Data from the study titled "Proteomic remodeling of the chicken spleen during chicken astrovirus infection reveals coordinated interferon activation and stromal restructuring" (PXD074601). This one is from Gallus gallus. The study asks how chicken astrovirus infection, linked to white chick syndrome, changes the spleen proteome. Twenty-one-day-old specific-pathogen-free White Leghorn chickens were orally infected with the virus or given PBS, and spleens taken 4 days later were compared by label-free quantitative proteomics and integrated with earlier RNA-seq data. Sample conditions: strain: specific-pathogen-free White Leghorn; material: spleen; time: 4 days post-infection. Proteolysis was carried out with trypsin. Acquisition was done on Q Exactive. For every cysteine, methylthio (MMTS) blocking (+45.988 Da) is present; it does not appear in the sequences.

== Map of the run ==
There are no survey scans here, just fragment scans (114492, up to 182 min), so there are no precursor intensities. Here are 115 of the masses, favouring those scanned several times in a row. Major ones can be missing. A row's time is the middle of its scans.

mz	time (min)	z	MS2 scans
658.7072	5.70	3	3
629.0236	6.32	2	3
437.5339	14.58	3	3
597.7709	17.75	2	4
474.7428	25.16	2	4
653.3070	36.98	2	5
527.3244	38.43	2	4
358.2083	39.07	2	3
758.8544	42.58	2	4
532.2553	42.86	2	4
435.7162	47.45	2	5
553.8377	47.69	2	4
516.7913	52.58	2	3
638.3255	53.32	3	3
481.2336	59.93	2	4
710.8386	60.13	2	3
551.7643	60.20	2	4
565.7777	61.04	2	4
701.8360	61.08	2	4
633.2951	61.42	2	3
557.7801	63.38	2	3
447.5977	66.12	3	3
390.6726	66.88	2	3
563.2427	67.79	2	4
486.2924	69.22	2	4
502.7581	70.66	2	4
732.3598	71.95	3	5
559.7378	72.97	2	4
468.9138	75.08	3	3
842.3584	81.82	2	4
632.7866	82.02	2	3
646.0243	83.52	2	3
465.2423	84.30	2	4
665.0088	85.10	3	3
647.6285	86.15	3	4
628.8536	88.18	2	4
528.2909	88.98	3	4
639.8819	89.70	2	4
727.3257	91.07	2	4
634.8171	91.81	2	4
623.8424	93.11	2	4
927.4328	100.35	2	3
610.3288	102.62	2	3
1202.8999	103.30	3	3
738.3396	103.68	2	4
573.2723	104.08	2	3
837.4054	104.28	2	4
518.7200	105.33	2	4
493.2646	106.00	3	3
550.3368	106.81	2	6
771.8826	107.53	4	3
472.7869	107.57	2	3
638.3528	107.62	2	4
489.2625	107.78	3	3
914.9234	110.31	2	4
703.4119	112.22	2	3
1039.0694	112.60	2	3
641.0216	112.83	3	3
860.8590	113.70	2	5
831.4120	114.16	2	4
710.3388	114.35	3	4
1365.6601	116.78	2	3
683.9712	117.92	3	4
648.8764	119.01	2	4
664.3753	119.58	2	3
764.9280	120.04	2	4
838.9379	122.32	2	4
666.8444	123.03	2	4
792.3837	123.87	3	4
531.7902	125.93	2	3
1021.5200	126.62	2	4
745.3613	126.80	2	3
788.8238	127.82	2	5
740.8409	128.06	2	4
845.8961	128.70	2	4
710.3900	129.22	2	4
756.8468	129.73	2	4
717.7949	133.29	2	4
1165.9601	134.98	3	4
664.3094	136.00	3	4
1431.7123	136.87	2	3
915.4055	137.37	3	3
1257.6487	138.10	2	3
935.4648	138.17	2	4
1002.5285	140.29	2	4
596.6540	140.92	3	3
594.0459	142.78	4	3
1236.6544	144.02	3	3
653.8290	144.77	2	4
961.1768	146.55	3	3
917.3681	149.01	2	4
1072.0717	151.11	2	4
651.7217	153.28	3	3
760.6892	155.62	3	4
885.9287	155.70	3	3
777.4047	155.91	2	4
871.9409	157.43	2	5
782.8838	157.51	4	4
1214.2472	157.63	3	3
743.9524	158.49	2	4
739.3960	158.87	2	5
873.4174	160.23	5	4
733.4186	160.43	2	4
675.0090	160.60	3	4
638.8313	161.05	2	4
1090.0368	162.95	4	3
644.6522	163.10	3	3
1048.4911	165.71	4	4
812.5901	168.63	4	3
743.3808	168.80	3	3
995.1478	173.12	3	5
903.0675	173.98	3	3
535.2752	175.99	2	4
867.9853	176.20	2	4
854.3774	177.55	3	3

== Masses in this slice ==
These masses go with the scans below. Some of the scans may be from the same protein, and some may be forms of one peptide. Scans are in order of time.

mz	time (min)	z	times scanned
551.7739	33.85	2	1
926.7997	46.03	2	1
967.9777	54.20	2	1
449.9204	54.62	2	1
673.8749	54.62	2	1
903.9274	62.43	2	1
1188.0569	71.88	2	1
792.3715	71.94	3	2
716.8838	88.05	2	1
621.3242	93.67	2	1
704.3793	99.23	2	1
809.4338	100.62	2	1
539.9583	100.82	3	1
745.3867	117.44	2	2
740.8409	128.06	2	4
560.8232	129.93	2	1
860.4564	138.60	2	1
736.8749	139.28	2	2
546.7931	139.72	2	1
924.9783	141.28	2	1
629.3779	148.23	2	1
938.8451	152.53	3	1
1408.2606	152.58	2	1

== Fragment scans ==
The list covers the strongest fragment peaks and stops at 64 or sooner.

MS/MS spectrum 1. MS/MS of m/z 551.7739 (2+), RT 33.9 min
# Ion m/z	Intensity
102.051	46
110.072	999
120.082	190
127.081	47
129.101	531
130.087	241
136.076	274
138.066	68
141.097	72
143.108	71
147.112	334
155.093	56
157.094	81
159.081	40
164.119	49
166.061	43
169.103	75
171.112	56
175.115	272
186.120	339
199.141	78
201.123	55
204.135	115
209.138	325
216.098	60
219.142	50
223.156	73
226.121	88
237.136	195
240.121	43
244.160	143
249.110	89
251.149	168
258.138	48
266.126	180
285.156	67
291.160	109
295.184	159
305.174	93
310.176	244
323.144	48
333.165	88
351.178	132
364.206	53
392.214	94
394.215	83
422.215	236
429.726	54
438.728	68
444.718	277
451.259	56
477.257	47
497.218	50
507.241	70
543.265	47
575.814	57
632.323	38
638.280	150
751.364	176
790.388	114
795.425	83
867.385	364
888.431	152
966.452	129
Match: NVHLMDTSGK picked at isotope +1
Confidence in the match: very strong
From: Replication protein A 70 kDa DNA-binding subunit (RPA1, Q5ZJJ2)
Peak identities:
imm(H)	110.072
y1-H2O	129.101
y1	147.112
y8(2+)	444.718
y1-NH3	130.087
y7	751.364
y8	888.431
y6	638.280
b3	351.178
y2	204.135
y4	392.214
b3-H2O	333.165
y5	507.241
int HLMD	497.218

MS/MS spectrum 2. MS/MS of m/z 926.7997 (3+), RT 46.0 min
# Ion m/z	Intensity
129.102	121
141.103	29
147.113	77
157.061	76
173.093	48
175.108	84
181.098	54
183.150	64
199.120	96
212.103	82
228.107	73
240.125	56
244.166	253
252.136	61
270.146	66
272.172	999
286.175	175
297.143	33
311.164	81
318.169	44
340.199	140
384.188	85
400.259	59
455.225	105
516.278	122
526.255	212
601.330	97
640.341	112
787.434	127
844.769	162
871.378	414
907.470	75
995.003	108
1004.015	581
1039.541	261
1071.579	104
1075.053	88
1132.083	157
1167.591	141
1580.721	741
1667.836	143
Match: SSAPTANAAPNKPQQQDGNLSVAGSAAPK picked at isotope +1
Confidence in the match: strong
From: Replication protein A 70 kDa DNA-binding subunit (RPA1, Q5ZJJ2)
Peak identities:
y20(2+)	1004.015
y21(2+)	1039.541
y2	244.166
y26(3+)	844.769
y23(2+)	1132.083
y17	1667.836
y24(2+)	1167.591
int PNK	340.199
y9	787.434
y1-H2O	129.102
y20-H2O(2+)	995.003
int PTANA	455.225
y12	1071.579
y7	601.330
y22(2+)	1075.053
int PTAN	384.188
y1	147.113
b2-H2O	157.061
int APT	270.146
int APT-H2O	252.136

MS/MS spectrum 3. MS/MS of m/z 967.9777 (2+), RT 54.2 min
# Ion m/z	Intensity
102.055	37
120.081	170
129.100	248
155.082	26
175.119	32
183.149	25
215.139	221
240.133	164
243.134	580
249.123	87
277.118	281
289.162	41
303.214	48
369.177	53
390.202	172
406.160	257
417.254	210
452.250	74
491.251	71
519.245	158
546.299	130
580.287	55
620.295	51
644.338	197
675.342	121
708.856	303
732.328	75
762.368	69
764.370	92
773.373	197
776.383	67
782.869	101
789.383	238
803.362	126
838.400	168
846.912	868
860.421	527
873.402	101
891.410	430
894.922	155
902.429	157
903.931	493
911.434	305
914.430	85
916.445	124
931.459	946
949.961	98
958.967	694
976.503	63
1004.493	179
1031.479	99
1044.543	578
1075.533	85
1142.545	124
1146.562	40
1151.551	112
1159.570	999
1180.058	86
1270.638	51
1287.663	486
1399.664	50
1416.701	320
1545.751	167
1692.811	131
Match: IEFEEKDIAANEENRK
Confidence in the match: very strong
From: SH3 domain-binding glutamic acid-rich-like protein (RCJMB04_21c16, Q5F3C9)
Peak identities:
y10	1159.570
y8	931.459
y14(2+)	846.912
parent-H2O(2+)	958.967
b2	243.134
y9	1044.543
y7	860.421
y11	1287.663
b7	891.410
y12	1416.701
y15(2+)	911.434
y12(2+)	708.856
int EF	277.118
int EFE	406.160
y6	789.383
a2	215.139
y3	417.254
y11(2+)	644.338
y13(2+)	773.373
b8	1004.493
b3	390.202
imm(F)	120.081
y14-NH3(2+)	838.400
y13	1545.751
b4	519.245
y15-H2O(2+)	902.429
b15(2+)	894.922
y14	1692.811
y4	546.299
y10-NH3	1142.545
y5	675.342
b7-H2O	873.402
y13-H2O(2+)	764.370
int EF-CO	249.123
b9	1075.533
y8-NH3	914.430
a4	491.251
b6	776.383
a8	976.503
y10(2+)	580.287
y11-NH3	1270.638
y2	303.214
b10	1146.562
imm(E)	102.055

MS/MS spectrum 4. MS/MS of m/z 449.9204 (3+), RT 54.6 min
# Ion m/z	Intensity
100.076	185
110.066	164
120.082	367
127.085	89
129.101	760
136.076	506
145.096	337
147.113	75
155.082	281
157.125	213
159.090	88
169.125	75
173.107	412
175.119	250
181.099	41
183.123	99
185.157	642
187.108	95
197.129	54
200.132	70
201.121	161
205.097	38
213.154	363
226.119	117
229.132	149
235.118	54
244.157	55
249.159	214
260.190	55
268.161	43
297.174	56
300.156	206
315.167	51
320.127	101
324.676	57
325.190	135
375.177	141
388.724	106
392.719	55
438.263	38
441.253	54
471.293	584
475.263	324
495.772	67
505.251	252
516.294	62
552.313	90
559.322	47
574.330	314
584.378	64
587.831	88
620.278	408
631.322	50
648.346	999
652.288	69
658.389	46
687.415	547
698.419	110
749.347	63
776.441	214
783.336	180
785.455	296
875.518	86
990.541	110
Match: ATALDVKPVNYR picked at isotope +1
Confidence in the match: very strong
From: Replication protein A 70 kDa DNA-binding subunit (RPA1, Q5ZJJ2)
Peak identities:
y5	648.346
imm(Y)	136.076
a2	145.096
b2-H2O	155.082
y1	175.119
y6	776.441
int ALD	300.156
b3-H2O	226.119
y8	990.541
y6(2+)	388.724
y9(2+)	552.313
y10(2+)	587.831
y7	875.518
y8(2+)	495.772
y5(2+)	324.676
y5-NH3	631.322
y7(2+)	438.263

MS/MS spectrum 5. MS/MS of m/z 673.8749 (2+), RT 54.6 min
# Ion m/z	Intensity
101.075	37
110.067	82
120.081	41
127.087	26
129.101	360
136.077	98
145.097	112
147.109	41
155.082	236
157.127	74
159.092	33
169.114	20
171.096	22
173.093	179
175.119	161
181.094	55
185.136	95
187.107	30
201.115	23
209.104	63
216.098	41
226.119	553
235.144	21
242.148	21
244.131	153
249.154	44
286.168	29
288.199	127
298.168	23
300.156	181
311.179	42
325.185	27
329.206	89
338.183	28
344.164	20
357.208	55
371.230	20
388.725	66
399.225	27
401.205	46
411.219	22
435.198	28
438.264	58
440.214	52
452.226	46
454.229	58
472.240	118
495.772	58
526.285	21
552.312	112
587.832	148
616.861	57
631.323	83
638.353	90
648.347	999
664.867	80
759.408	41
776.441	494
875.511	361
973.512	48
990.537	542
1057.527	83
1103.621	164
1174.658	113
Match: ATALDVKPVNYR
Confidence in the match: very strong
From: Replication protein A 70 kDa DNA-binding subunit (RPA1, Q5ZJJ2)
Peak identities:
y5	648.347
b3-H2O	226.119
y8	990.537
y6	776.441
y7	875.511
b2-H2O	155.082
int ALD	300.156
b2	173.093
y9	1103.621
y1	175.119
b3	244.131
y10(2+)	587.832
b5	472.240
y10	1174.658
a2	145.097
y9(2+)	552.312
imm(Y)	136.077
y11(2+)	638.353
y5-NH3	631.323
parent-H2O(2+)	664.867
y6(2+)	388.725
y8(2+)	495.772
b5-H2O	454.229
y8-NH3	973.512
int TALD	401.205
y3	452.226
y6-NH3	759.408
y2	338.183
y3-NH3	435.198
int ALDV	399.225

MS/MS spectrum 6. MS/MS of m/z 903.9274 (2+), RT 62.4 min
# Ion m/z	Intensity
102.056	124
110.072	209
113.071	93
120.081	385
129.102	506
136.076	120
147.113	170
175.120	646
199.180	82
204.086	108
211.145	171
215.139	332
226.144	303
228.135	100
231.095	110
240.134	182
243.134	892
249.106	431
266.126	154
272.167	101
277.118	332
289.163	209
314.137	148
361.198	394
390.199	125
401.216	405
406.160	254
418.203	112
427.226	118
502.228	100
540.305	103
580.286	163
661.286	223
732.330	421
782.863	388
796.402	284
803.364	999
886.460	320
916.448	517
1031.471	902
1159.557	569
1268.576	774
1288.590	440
Against scan 3, the neutral mass is about 128.10 Da lighter. Recurring here: that scan's b2 and b3. Moved by the same mass: that scan's y2 to 175.120 (y1 here), y4 to 418.203 (y3 here), y6 to 661.286 (y5 here), y7 to 732.330 (y6 here), y8 to 803.364 (y7 here).
Match: IEFEEKDIAANEENR
Confidence in the match: very strong
From: SH3 domain-binding glutamic acid-rich-like protein (RCJMB04_21c16, Q5F3C9)
Peak identities:
y7	803.364
y9	1031.471
b2	243.134
y1	175.120
y10	1159.557
y8	916.448
y11	1288.590
y6	732.330
y13(2+)	782.863
imm(F)	120.081
a2	215.139
int EF	277.118
int EFE	406.160
y5	661.286
y2	289.163
y10(2+)	580.286
b3	390.199
imm(E)	102.056
y3	418.203

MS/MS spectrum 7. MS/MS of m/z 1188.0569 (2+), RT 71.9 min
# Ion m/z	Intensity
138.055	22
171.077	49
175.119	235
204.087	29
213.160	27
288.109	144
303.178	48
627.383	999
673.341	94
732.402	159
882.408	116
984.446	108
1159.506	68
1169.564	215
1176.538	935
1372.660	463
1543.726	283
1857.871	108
Match: TADMVGGTVGNPVPYNEGQGQQR
Confidence in the match: strong
From: Replication protein A 70 kDa DNA-binding subunit (RPA1, Q5ZJJ2)
Peak identities:
y10	1176.538
y12	1372.660
y14	1543.726
y1	175.119
y18	1857.871
y6	673.341
y10-NH3	1159.506
y2	303.178

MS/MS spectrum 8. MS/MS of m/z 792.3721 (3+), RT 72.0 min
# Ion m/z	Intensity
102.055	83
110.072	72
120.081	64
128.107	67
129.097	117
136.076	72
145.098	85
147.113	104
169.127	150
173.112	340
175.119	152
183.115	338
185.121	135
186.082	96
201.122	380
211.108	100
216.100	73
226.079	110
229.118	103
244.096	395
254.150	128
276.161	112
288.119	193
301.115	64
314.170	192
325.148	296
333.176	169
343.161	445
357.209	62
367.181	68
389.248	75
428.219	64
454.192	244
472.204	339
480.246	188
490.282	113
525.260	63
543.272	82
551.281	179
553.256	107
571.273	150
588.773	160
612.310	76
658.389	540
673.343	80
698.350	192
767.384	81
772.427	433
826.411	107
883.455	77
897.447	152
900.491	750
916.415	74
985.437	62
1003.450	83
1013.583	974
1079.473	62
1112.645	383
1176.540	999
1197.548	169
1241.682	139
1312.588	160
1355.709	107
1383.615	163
Same neutral mass as scan 7, in a different charge state and at about the same time. Recurring here: that scan's y1, y6 and y10.
Match: TADMVGGTVGNPVPYNEGQGQQR
Confidence in the match: strong
From: Replication protein A 70 kDa DNA-binding subunit (RPA1, Q5ZJJ2)
Peak identities:
y10	1176.540
b3	288.119
y10(2+)	588.773
y1	175.119
a2	145.098
b11	1003.450
imm(E)	102.055
y6	673.343
y8	916.415
imm(Y)	136.076
b11-H2O	985.437
y9	1079.473

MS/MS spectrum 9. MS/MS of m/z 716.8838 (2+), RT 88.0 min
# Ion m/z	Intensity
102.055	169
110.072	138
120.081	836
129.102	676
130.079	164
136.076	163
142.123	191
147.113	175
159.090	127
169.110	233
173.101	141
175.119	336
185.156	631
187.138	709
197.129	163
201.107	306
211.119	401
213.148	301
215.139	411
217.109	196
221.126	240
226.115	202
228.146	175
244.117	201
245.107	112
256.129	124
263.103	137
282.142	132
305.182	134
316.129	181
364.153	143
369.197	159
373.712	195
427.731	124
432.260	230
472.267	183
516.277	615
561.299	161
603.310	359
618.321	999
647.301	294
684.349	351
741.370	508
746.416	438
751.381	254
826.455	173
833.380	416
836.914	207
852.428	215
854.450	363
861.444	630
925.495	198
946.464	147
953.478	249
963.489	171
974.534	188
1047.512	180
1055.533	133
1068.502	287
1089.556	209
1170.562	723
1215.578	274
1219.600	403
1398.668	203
Match: LVTATLWGNEAEK picked at isotope +1
Confidence in the match: strong
From: Replication protein A 70 kDa DNA-binding subunit (RPA1, Q5ZJJ2)
Peak identities:
y1-H2O	129.102
y7	833.380
y11	1219.600
y6	647.301
y9	1047.512
y1	147.113
imm(E)	102.055
y8	946.464
imm(W)	159.090

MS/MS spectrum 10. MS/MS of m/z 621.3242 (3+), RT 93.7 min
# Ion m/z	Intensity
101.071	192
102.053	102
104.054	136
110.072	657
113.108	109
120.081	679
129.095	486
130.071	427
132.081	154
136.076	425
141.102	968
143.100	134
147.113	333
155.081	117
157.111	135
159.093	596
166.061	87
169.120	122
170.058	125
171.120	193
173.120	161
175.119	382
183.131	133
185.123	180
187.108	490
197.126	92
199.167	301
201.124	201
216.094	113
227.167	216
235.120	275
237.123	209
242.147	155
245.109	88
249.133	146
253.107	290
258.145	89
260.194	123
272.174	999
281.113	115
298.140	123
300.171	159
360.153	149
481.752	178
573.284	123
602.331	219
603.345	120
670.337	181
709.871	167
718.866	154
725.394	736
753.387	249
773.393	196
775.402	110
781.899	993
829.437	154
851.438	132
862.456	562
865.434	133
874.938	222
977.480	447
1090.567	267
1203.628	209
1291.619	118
Match: IWGSSQLIDHPNLEPR
Confidence in the match: very strong
From: Serine/threonine-protein phosphatase 2A activator (PTPA, A0A8V1ALG1)
Peak identities:
y2	272.174
y14(2+)	781.899
y6	725.394
imm(H)	110.072
imm(W)	159.093
y7	862.456
y8	977.480
y1	175.119
int HP	235.120
y9	1090.567
y13(2+)	753.387
y15(2+)	874.938
y10(2+)	602.331
y10	1203.628
y14-NH3(2+)	773.393
imm(Q)	101.071
y12(2+)	709.871
b2	300.171
int GSSQ	360.153
imm(E)	102.053

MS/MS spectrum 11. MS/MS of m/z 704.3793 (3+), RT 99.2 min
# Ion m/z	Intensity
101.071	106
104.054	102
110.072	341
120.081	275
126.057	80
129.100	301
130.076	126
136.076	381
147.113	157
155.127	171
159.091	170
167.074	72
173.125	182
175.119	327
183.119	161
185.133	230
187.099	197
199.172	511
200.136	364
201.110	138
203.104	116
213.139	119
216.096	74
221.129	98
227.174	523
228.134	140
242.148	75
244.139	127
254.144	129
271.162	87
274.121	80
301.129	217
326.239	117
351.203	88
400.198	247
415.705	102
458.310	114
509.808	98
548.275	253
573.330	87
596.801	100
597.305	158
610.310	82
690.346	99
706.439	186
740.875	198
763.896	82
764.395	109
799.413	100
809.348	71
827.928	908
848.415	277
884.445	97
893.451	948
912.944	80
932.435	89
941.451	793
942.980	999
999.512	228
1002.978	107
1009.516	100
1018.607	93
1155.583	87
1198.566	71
Match: ILVMGATNRPQELDDAVLR
Confidence in the match: very strong
From: Spastin (SPAST, Q5ZK92)
Peak identities:
y17(2+)	942.980
y16(2+)	893.451
y15(2+)	827.928
b2	227.174
y1	175.119
y18(2+)	999.512
b3	326.239
y4	458.310
y13(2+) 13C	764.395
imm(Q)	101.071
imm(M)	104.054
y14(2+)	799.413
y16-H2O(2+)	884.445
y10	1155.583
y5	573.330
y13(2+)	763.896

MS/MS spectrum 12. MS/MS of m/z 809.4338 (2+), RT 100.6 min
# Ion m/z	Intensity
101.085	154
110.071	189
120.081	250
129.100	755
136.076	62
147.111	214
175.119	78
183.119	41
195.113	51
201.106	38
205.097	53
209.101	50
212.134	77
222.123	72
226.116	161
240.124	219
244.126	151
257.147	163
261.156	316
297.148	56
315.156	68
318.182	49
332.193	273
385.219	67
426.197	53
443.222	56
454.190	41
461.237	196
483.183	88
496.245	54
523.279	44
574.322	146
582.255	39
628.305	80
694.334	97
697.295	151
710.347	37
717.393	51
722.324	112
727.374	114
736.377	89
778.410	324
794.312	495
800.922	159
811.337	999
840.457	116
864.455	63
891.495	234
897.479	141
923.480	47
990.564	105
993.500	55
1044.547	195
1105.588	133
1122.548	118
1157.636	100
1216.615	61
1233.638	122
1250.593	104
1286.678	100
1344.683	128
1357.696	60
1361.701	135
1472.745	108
Match: KQQQDVLGFLEANK
Confidence in the match: very strong
From: SH3 domain-binding glutamic acid-rich-like protein (RCJMB04_21c16, Q5F3C9)
Peak identities:
y7	778.410
y2	261.156
y3	332.193
imm(F)	120.081
y8	891.495
y1	147.111
y4	461.237
b9	1044.547
parent-NH3(2+)	800.922
y2-NH3	244.126
y5	574.322
b8	897.479
y12	1361.701
y10	1105.588
y12-NH3	1344.683
y11	1233.638
b7	840.457
b6	727.374
y13-NH3	1472.745
y9	990.564
b10	1157.636
b11	1286.678
b13(2+)	736.377
b5	628.305
b3	385.219
y11-NH3	1216.615
y4-H2O	443.222
int GF	205.097
int LGF	318.182
b6-NH3	710.347

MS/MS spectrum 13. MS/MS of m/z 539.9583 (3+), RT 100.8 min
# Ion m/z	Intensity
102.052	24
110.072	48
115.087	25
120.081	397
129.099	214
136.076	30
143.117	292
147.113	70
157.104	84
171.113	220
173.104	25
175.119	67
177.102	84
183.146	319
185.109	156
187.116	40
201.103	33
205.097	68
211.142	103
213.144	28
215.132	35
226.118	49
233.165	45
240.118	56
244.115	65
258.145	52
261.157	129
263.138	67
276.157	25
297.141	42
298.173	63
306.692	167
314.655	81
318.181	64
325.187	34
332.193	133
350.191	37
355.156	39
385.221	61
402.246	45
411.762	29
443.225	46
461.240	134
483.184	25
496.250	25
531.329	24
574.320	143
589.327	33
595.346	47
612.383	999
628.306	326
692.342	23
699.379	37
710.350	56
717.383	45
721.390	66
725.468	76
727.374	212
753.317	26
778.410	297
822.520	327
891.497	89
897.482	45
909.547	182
Same neutral mass as scan 12, in a different charge state and at about the same time. The peaks in common include scan 12's b8, y1, y2, y3, y4, y5, y7 and y8.
Match: KQQQDVLGFLEANK
Confidence in the match: very strong
From: SH3 domain-binding glutamic acid-rich-like protein (RCJMB04_21c16, Q5F3C9)
Peak identities:
b2-H2O(2+)	120.081
b5	628.306
y7	778.410
b6	727.374
y5	574.320
y4	461.240
y3	332.193
y2	261.157
y8	891.497
b5(2+)	314.655
y1	147.113
y6	721.390
int LGF	318.181
b3	385.221
b6-NH3	710.350
y4-H2O	443.225
b8	897.482
a6	699.379
b4-NH3	496.250
Likely also present: VASPLPAVLGR, charge 2, m/z 540.33; its peaks: b2 171.113, y1 175.119, b3 258.145, y6 612.383, y7 725.468, y8 822.520, y9 909.547

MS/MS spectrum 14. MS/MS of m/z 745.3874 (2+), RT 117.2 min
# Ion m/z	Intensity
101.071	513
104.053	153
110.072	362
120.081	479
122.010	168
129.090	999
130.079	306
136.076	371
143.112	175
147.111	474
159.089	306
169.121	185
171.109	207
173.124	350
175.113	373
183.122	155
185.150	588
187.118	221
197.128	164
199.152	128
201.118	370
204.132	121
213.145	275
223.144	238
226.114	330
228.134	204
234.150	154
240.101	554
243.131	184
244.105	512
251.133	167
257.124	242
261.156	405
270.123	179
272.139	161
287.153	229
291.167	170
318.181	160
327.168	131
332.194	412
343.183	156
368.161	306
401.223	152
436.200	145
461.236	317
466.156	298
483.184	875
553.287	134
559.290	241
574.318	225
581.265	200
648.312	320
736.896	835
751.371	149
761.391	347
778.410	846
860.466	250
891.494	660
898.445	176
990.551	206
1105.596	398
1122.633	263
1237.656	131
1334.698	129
Compared with scan 12, the neutral mass is about 128.09 Da lighter. Recurring here: scan 12's y2, y3, y4, y5, y7, y8, y9 and y10. Shifted by that mass: scan 12's b3 to 257.124 (b2 here).
Match: QQQDVLGFLEANK
Confidence in the match: very strong
From: SH3 domain-binding glutamic acid-rich-like protein (RCJMB04_21c16, Q5F3C9)
Peak identities:
b4-NH3	483.184
y7	778.410
y8	891.494
b2-NH3	240.101
a1	101.071
imm(F)	120.081
y1	147.111
y3	332.194
y2	261.156
y10	1105.596
y7-NH3	761.391
y4	461.236
b3-NH3	368.161
b2	257.124
y5	574.318
y9	990.551
b5-H2O	581.265
b8-H2O	898.445
int LGF	318.181
b7-H2O	751.371

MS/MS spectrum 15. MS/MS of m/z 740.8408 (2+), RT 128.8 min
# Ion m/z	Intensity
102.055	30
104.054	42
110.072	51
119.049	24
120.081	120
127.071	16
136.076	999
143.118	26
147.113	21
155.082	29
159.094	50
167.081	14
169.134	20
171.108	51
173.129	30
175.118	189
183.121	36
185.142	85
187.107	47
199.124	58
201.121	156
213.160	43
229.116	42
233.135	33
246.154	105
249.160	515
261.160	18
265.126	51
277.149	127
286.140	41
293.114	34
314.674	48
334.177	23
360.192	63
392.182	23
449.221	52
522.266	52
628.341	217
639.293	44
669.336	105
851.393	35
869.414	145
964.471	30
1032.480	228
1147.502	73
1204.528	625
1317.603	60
Match: YLGDYEAFFEAR
Confidence in the match: very strong
From: SH3 domain-binding glutamic acid-rich-like protein (RCJMB04_21c16, Q5F3C9)
Peak identities:
imm(Y)	136.076
y10	1204.528
a2	249.160
y8	1032.480
y1	175.118
y7	869.414
b2	277.149
imm(F)	120.081
y2	246.154
y5	669.336
y9	1147.502
y11	1317.603
y4	522.266
int LGD	286.140
y7-H2O	851.393
int YE	293.114
imm(E)	102.055
b3	334.177

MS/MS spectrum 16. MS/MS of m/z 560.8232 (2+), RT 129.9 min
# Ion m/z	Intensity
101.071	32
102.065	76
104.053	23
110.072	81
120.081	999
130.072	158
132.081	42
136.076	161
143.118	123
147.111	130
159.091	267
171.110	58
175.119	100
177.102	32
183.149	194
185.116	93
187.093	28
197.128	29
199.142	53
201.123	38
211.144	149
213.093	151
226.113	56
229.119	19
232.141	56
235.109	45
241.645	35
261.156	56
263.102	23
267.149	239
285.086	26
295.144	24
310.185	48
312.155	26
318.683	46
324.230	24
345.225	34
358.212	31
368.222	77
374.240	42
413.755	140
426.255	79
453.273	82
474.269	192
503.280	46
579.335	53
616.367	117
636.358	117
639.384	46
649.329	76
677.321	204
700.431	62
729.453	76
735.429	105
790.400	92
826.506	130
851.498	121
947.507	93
Match: FFPLIELNK
Confidence in the match: very strong
From: Replication protein A 70 kDa DNA-binding subunit (RPA1, Q5ZJJ2)
Peak identities:
imm(F)	120.081
a2	267.149
y7(2+)	413.755
y1	147.111
y7	826.506
y5	616.367
int PLIE	453.273
y6	729.453
y2	261.156
y4	503.280
y3	374.240
int FPL	358.212
int PLI	324.230
b2	295.144
Likely also present: YDRLEIWDGFPDVGPHIGR, charge 4, m/z 561.28; its peaks: y1 175.119, y2 232.141, y3 345.225, y5 579.335, y6 636.358, b5 677.321, y7 735.429, y9 947.507

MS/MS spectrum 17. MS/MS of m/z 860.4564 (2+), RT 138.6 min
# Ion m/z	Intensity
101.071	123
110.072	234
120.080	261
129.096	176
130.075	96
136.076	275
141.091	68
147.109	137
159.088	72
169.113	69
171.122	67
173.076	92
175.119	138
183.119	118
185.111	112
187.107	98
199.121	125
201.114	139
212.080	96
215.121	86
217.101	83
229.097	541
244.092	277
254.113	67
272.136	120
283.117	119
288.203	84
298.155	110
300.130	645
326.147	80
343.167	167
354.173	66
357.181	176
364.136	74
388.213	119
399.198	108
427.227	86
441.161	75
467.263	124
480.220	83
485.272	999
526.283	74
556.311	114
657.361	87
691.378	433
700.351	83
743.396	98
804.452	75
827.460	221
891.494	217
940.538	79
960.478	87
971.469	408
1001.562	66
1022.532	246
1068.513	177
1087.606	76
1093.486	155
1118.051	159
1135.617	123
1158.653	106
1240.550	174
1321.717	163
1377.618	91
Match: NNAVYAFLGLTAPPGSK
Confidence in the match: very strong
From: SH3 domain-binding glutamic acid-rich-like protein (RCJMB04_21c16, Q5F3C9)
Peak identities:
y5	485.272
b3	300.130
b2	229.097
imm(Y)	136.076
imm(F)	120.080
y9	827.460
y13	1321.717
y5-H2O	467.263
a3	272.136
y4	388.213
y6	556.311
b4	399.198
y12	1158.653
y7	657.361
y10	940.538
y11	1087.606

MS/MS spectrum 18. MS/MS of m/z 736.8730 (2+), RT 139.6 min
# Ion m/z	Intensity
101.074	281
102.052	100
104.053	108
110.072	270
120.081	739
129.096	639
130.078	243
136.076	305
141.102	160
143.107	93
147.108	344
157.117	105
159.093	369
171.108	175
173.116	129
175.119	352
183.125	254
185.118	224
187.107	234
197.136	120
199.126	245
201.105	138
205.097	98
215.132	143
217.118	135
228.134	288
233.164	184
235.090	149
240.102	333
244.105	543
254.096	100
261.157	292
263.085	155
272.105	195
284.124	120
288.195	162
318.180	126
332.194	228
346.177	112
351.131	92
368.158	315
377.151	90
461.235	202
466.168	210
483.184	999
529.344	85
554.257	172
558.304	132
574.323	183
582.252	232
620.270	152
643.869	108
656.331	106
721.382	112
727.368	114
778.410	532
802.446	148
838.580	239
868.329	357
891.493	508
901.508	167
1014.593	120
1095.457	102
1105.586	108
Compared with scan 14, the neutral mass is about 17.03 Da lighter. Shared peaks include scan 14's y2, y3, y4, y5, y7, y8 and y10. Moved by the same mass: scan 14's b2 to 240.102.
Match: [Gln->pyro-Glu]-QQQDVLGFLEANK
Confidence in the match: very strong
From: SH3 domain-binding glutamic acid-rich-like protein (RCJMB04_21c16, Q5F3C9)
Peak identities:
b4	483.184
imm(F)	120.081
y7	778.410
y8	891.493
b2	240.102
b3	368.158
y2	261.157
b5	582.252
y3	332.194
y4	461.235
y5	574.323
a5	554.257
int LGF	318.180
y6	721.382
y10	1105.586
b3-NH3	351.131

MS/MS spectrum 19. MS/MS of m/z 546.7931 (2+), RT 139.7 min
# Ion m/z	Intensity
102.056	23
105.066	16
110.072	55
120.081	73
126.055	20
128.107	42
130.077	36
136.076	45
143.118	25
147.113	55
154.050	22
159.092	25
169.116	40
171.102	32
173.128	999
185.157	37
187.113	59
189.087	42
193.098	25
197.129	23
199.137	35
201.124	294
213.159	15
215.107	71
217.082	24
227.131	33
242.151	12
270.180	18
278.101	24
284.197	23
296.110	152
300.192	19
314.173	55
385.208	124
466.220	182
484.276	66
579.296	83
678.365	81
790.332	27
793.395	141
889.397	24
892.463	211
Match: SIVDVIGICK
Confidence in the match: very strong
From: Replication protein A 70 kDa DNA-binding subunit (RPA1, Q5ZJJ2)
Peak identities:
a2	173.128
b2	201.124
y8	892.463
y4	466.220
y2	296.110
y7	793.395
int DVIG	385.208
y5	579.296
y6	678.365
int VDV	314.173
y1	147.113
y2-H2O	278.101
int IGI	284.197
b3	300.192
int VIG	270.180
int IV	213.159

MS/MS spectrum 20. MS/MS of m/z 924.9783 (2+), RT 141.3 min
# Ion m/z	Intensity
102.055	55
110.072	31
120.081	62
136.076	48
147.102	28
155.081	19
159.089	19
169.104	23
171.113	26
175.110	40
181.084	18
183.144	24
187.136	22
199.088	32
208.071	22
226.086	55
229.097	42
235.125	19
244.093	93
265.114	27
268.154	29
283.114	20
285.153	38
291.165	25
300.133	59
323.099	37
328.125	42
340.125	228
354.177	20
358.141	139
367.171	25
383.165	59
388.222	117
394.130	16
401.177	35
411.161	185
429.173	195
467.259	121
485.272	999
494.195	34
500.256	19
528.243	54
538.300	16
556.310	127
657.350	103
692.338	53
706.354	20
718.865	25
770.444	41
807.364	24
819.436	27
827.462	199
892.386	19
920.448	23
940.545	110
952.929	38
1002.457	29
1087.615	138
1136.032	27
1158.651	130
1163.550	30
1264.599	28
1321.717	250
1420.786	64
Against scan 17, this peptide measures about 129.04 Da heavier. Shared peaks include that scan's y4, y5, y6, y9, y10, y11, y12 and y13. Moved by the same mass: scan 17's b3 to 429.173 (b4 here), b4 to 528.243 (b5 here).
Match: ENNAVYAFLGLTAPPGSK
Confidence in the match: very strong
From: SH3 domain-binding glutamic acid-rich-like protein (RCJMB04_21c16, Q5F3C9)
Peak identities:
y5	485.272
y13	1321.717
b3-H2O	340.125
y9	827.462
b4	429.173
b4-H2O	411.161
y11	1087.615
y12	1158.651
y6	556.310
y5-H2O	467.259
y4	388.222
y10	940.545
b2	244.093
y14	1420.786
imm(F)	120.081
int NNA	300.133
a1	102.055
b5	528.243
imm(Y)	136.076
y8	770.444
a4	401.177
int AV	171.113
y3	291.165
int PG	155.081
b8-NH3	892.386
y6-H2O	538.300

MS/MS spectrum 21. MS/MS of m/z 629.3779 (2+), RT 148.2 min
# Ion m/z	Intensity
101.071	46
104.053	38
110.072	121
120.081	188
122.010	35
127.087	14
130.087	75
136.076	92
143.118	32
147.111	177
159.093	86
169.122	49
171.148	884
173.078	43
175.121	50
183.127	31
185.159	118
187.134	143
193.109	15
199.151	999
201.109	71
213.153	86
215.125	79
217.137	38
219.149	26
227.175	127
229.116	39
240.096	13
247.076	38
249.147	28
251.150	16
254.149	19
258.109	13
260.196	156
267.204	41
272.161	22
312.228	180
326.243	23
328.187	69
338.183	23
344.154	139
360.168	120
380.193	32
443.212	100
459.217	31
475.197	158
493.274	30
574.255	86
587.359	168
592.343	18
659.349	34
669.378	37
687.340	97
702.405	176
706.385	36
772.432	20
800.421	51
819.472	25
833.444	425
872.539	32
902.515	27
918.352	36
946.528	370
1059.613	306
Match: VVILMDLDVLK
Confidence in the match: very strong
From: Replication protein A 70 kDa DNA-binding subunit (RPA1, Q5ZJJ2)
Peak identities:
a2	171.148
y7	833.444
y8	946.528
y9	1059.613
b3	312.228
y1	147.111
y6	702.405
y2	260.196
int IL	227.175
int DLDV	443.212
y1-NH3	130.087
int LDV	328.187
int MD	247.076
imm(M)	104.053
int VIL	326.243

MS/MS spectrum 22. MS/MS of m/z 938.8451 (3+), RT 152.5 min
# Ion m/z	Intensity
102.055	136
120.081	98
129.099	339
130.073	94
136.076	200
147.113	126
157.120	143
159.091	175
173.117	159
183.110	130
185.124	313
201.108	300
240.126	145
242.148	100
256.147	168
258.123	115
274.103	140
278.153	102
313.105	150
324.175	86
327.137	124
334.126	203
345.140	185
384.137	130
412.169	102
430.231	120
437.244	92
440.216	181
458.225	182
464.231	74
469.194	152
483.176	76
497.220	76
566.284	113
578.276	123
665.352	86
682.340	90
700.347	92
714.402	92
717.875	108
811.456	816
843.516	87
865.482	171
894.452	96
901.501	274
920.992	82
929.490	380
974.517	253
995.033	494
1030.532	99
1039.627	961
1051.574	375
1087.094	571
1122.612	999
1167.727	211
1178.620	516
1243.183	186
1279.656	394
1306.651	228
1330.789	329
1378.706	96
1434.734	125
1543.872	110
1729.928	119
Match: LSEGAIAAIMQGENVYKPVLQVINTR
Confidence in the match: strong
From: Replication protein A 70 kDa DNA-binding subunit (RPA1, Q5ZJJ2)
Peak identities:
y20(2+)	1122.612
y9	1039.627
y19(2+)	1087.094
y17(2+)	995.033
y18(2+)	1051.574
y11	1330.789
y10	1167.727
imm(Y)	136.076
y23(2+)	1243.183
int SEGA	345.140
b5	458.225
b5-H2O	440.216
y15(2+)	865.482
int SEG	274.103
imm(E)	102.055
b2-H2O	183.110
a5	430.231
int LQ	242.148
y2-NH3(2+)	130.073
y16-NH3(2+)	920.992
Likely also present: EALEKEFEPLLNWMK, charge 2, m/z 938.98; its peaks: y1 147.113, y2 278.153, y3 464.231, y4 578.276, b6 700.347, y7 901.501, y8 1030.532, y10 1306.651

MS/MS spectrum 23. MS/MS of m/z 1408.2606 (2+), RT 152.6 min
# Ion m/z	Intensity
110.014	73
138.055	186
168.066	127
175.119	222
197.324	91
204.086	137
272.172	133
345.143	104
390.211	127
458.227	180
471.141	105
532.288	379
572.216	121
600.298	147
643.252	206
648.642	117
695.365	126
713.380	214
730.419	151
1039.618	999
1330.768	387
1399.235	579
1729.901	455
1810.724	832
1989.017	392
Match: LSEGAIAAIMQGENVYKPVLQVINTR picked at isotope +1
Confidence in the match: moderate
From: Replication protein A 70 kDa DNA-binding subunit (RPA1, Q5ZJJ2), if the peptide is right
Peak identities:
y9	1039.618
parent-NH3(2+)	1399.235
y11	1330.768
y1	175.119
b8	713.380
b5	458.227
y6	730.419
y3	390.211
b8-H2O	695.365
int SEGA	345.143

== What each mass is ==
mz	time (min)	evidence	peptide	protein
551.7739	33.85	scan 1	NVHLMDTSGK picked at isotope +1	RPA1
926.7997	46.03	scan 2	SSAPTANAAPNKPQQQDGNLSVAGSAAPK picked at isotope +1	RPA1
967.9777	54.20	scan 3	IEFEEKDIAANEENRK	SH3 domain-binding glutamic acid-rich-like protein (Q5F3C9)
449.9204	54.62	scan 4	ATALDVKPVNYR picked at isotope +1	RPA1
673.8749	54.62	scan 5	ATALDVKPVNYR	RPA1
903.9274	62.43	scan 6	IEFEEKDIAANEENR	SH3 domain-binding glutamic acid-rich-like protein (Q5F3C9)
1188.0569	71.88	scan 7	TADMVGGTVGNPVPYNEGQGQQR	RPA1
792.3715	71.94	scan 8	TADMVGGTVGNPVPYNEGQGQQR	RPA1
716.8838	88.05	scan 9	LVTATLWGNEAEK picked at isotope +1	RPA1
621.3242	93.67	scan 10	IWGSSQLIDHPNLEPR	PTPA
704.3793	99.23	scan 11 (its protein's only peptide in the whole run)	ILVMGATNRPQELDDAVLR	SPAST (rests on one peptide)
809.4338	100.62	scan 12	KQQQDVLGFLEANK	SH3 domain-binding glutamic acid-rich-like protein (Q5F3C9)
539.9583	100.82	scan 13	KQQQDVLGFLEANK	SH3 domain-binding glutamic acid-rich-like protein (Q5F3C9)
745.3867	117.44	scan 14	QQQDVLGFLEANK	SH3 domain-binding glutamic acid-rich-like protein (Q5F3C9)
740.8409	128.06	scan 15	YLGDYEAFFEAR	SH3 domain-binding glutamic acid-rich-like protein (Q5F3C9)
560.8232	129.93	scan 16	FFPLIELNK	RPA1
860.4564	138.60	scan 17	NNAVYAFLGLTAPPGSK	SH3 domain-binding glutamic acid-rich-like protein (Q5F3C9)
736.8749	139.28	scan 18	[Gln->pyro-Glu]-QQQDVLGFLEANK	SH3 domain-binding glutamic acid-rich-like protein (Q5F3C9)
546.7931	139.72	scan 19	SIVDVIGICK	RPA1
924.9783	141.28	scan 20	ENNAVYAFLGLTAPPGSK	SH3 domain-binding glutamic acid-rich-like protein (Q5F3C9)
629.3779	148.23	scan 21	VVILMDLDVLK	RPA1
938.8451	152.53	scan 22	LSEGAIAAIMQGENVYKPVLQVINTR	RPA1
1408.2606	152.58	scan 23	LSEGAIAAIMQGENVYKPVLQVINTR picked at isotope +1 (uncertain)	RPA1, if the peptide is right

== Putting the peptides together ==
- Scans 1, 2, 4, 5, 7, 8, 9, 16, 19, 21 and 22: 9 peptides of Replication protein A 70 kDa DNA-binding subunit (RPA1, Q5ZJJ2). These scans cover residues 5-30, 92-154, 242-250, 312-321, 342-364 and 586-597 of its 614 residues. Scan 23 may belong here too.
- Scans 3, 6, 12, 13, 14, 15, 17, 18 and 20: 7 peptides of SH3 domain-binding glutamic acid-rich-like protein (RCJMB04_21c16, Q5F3C9). These scans cover residues 18-47 and 75-104 of its 114 residues.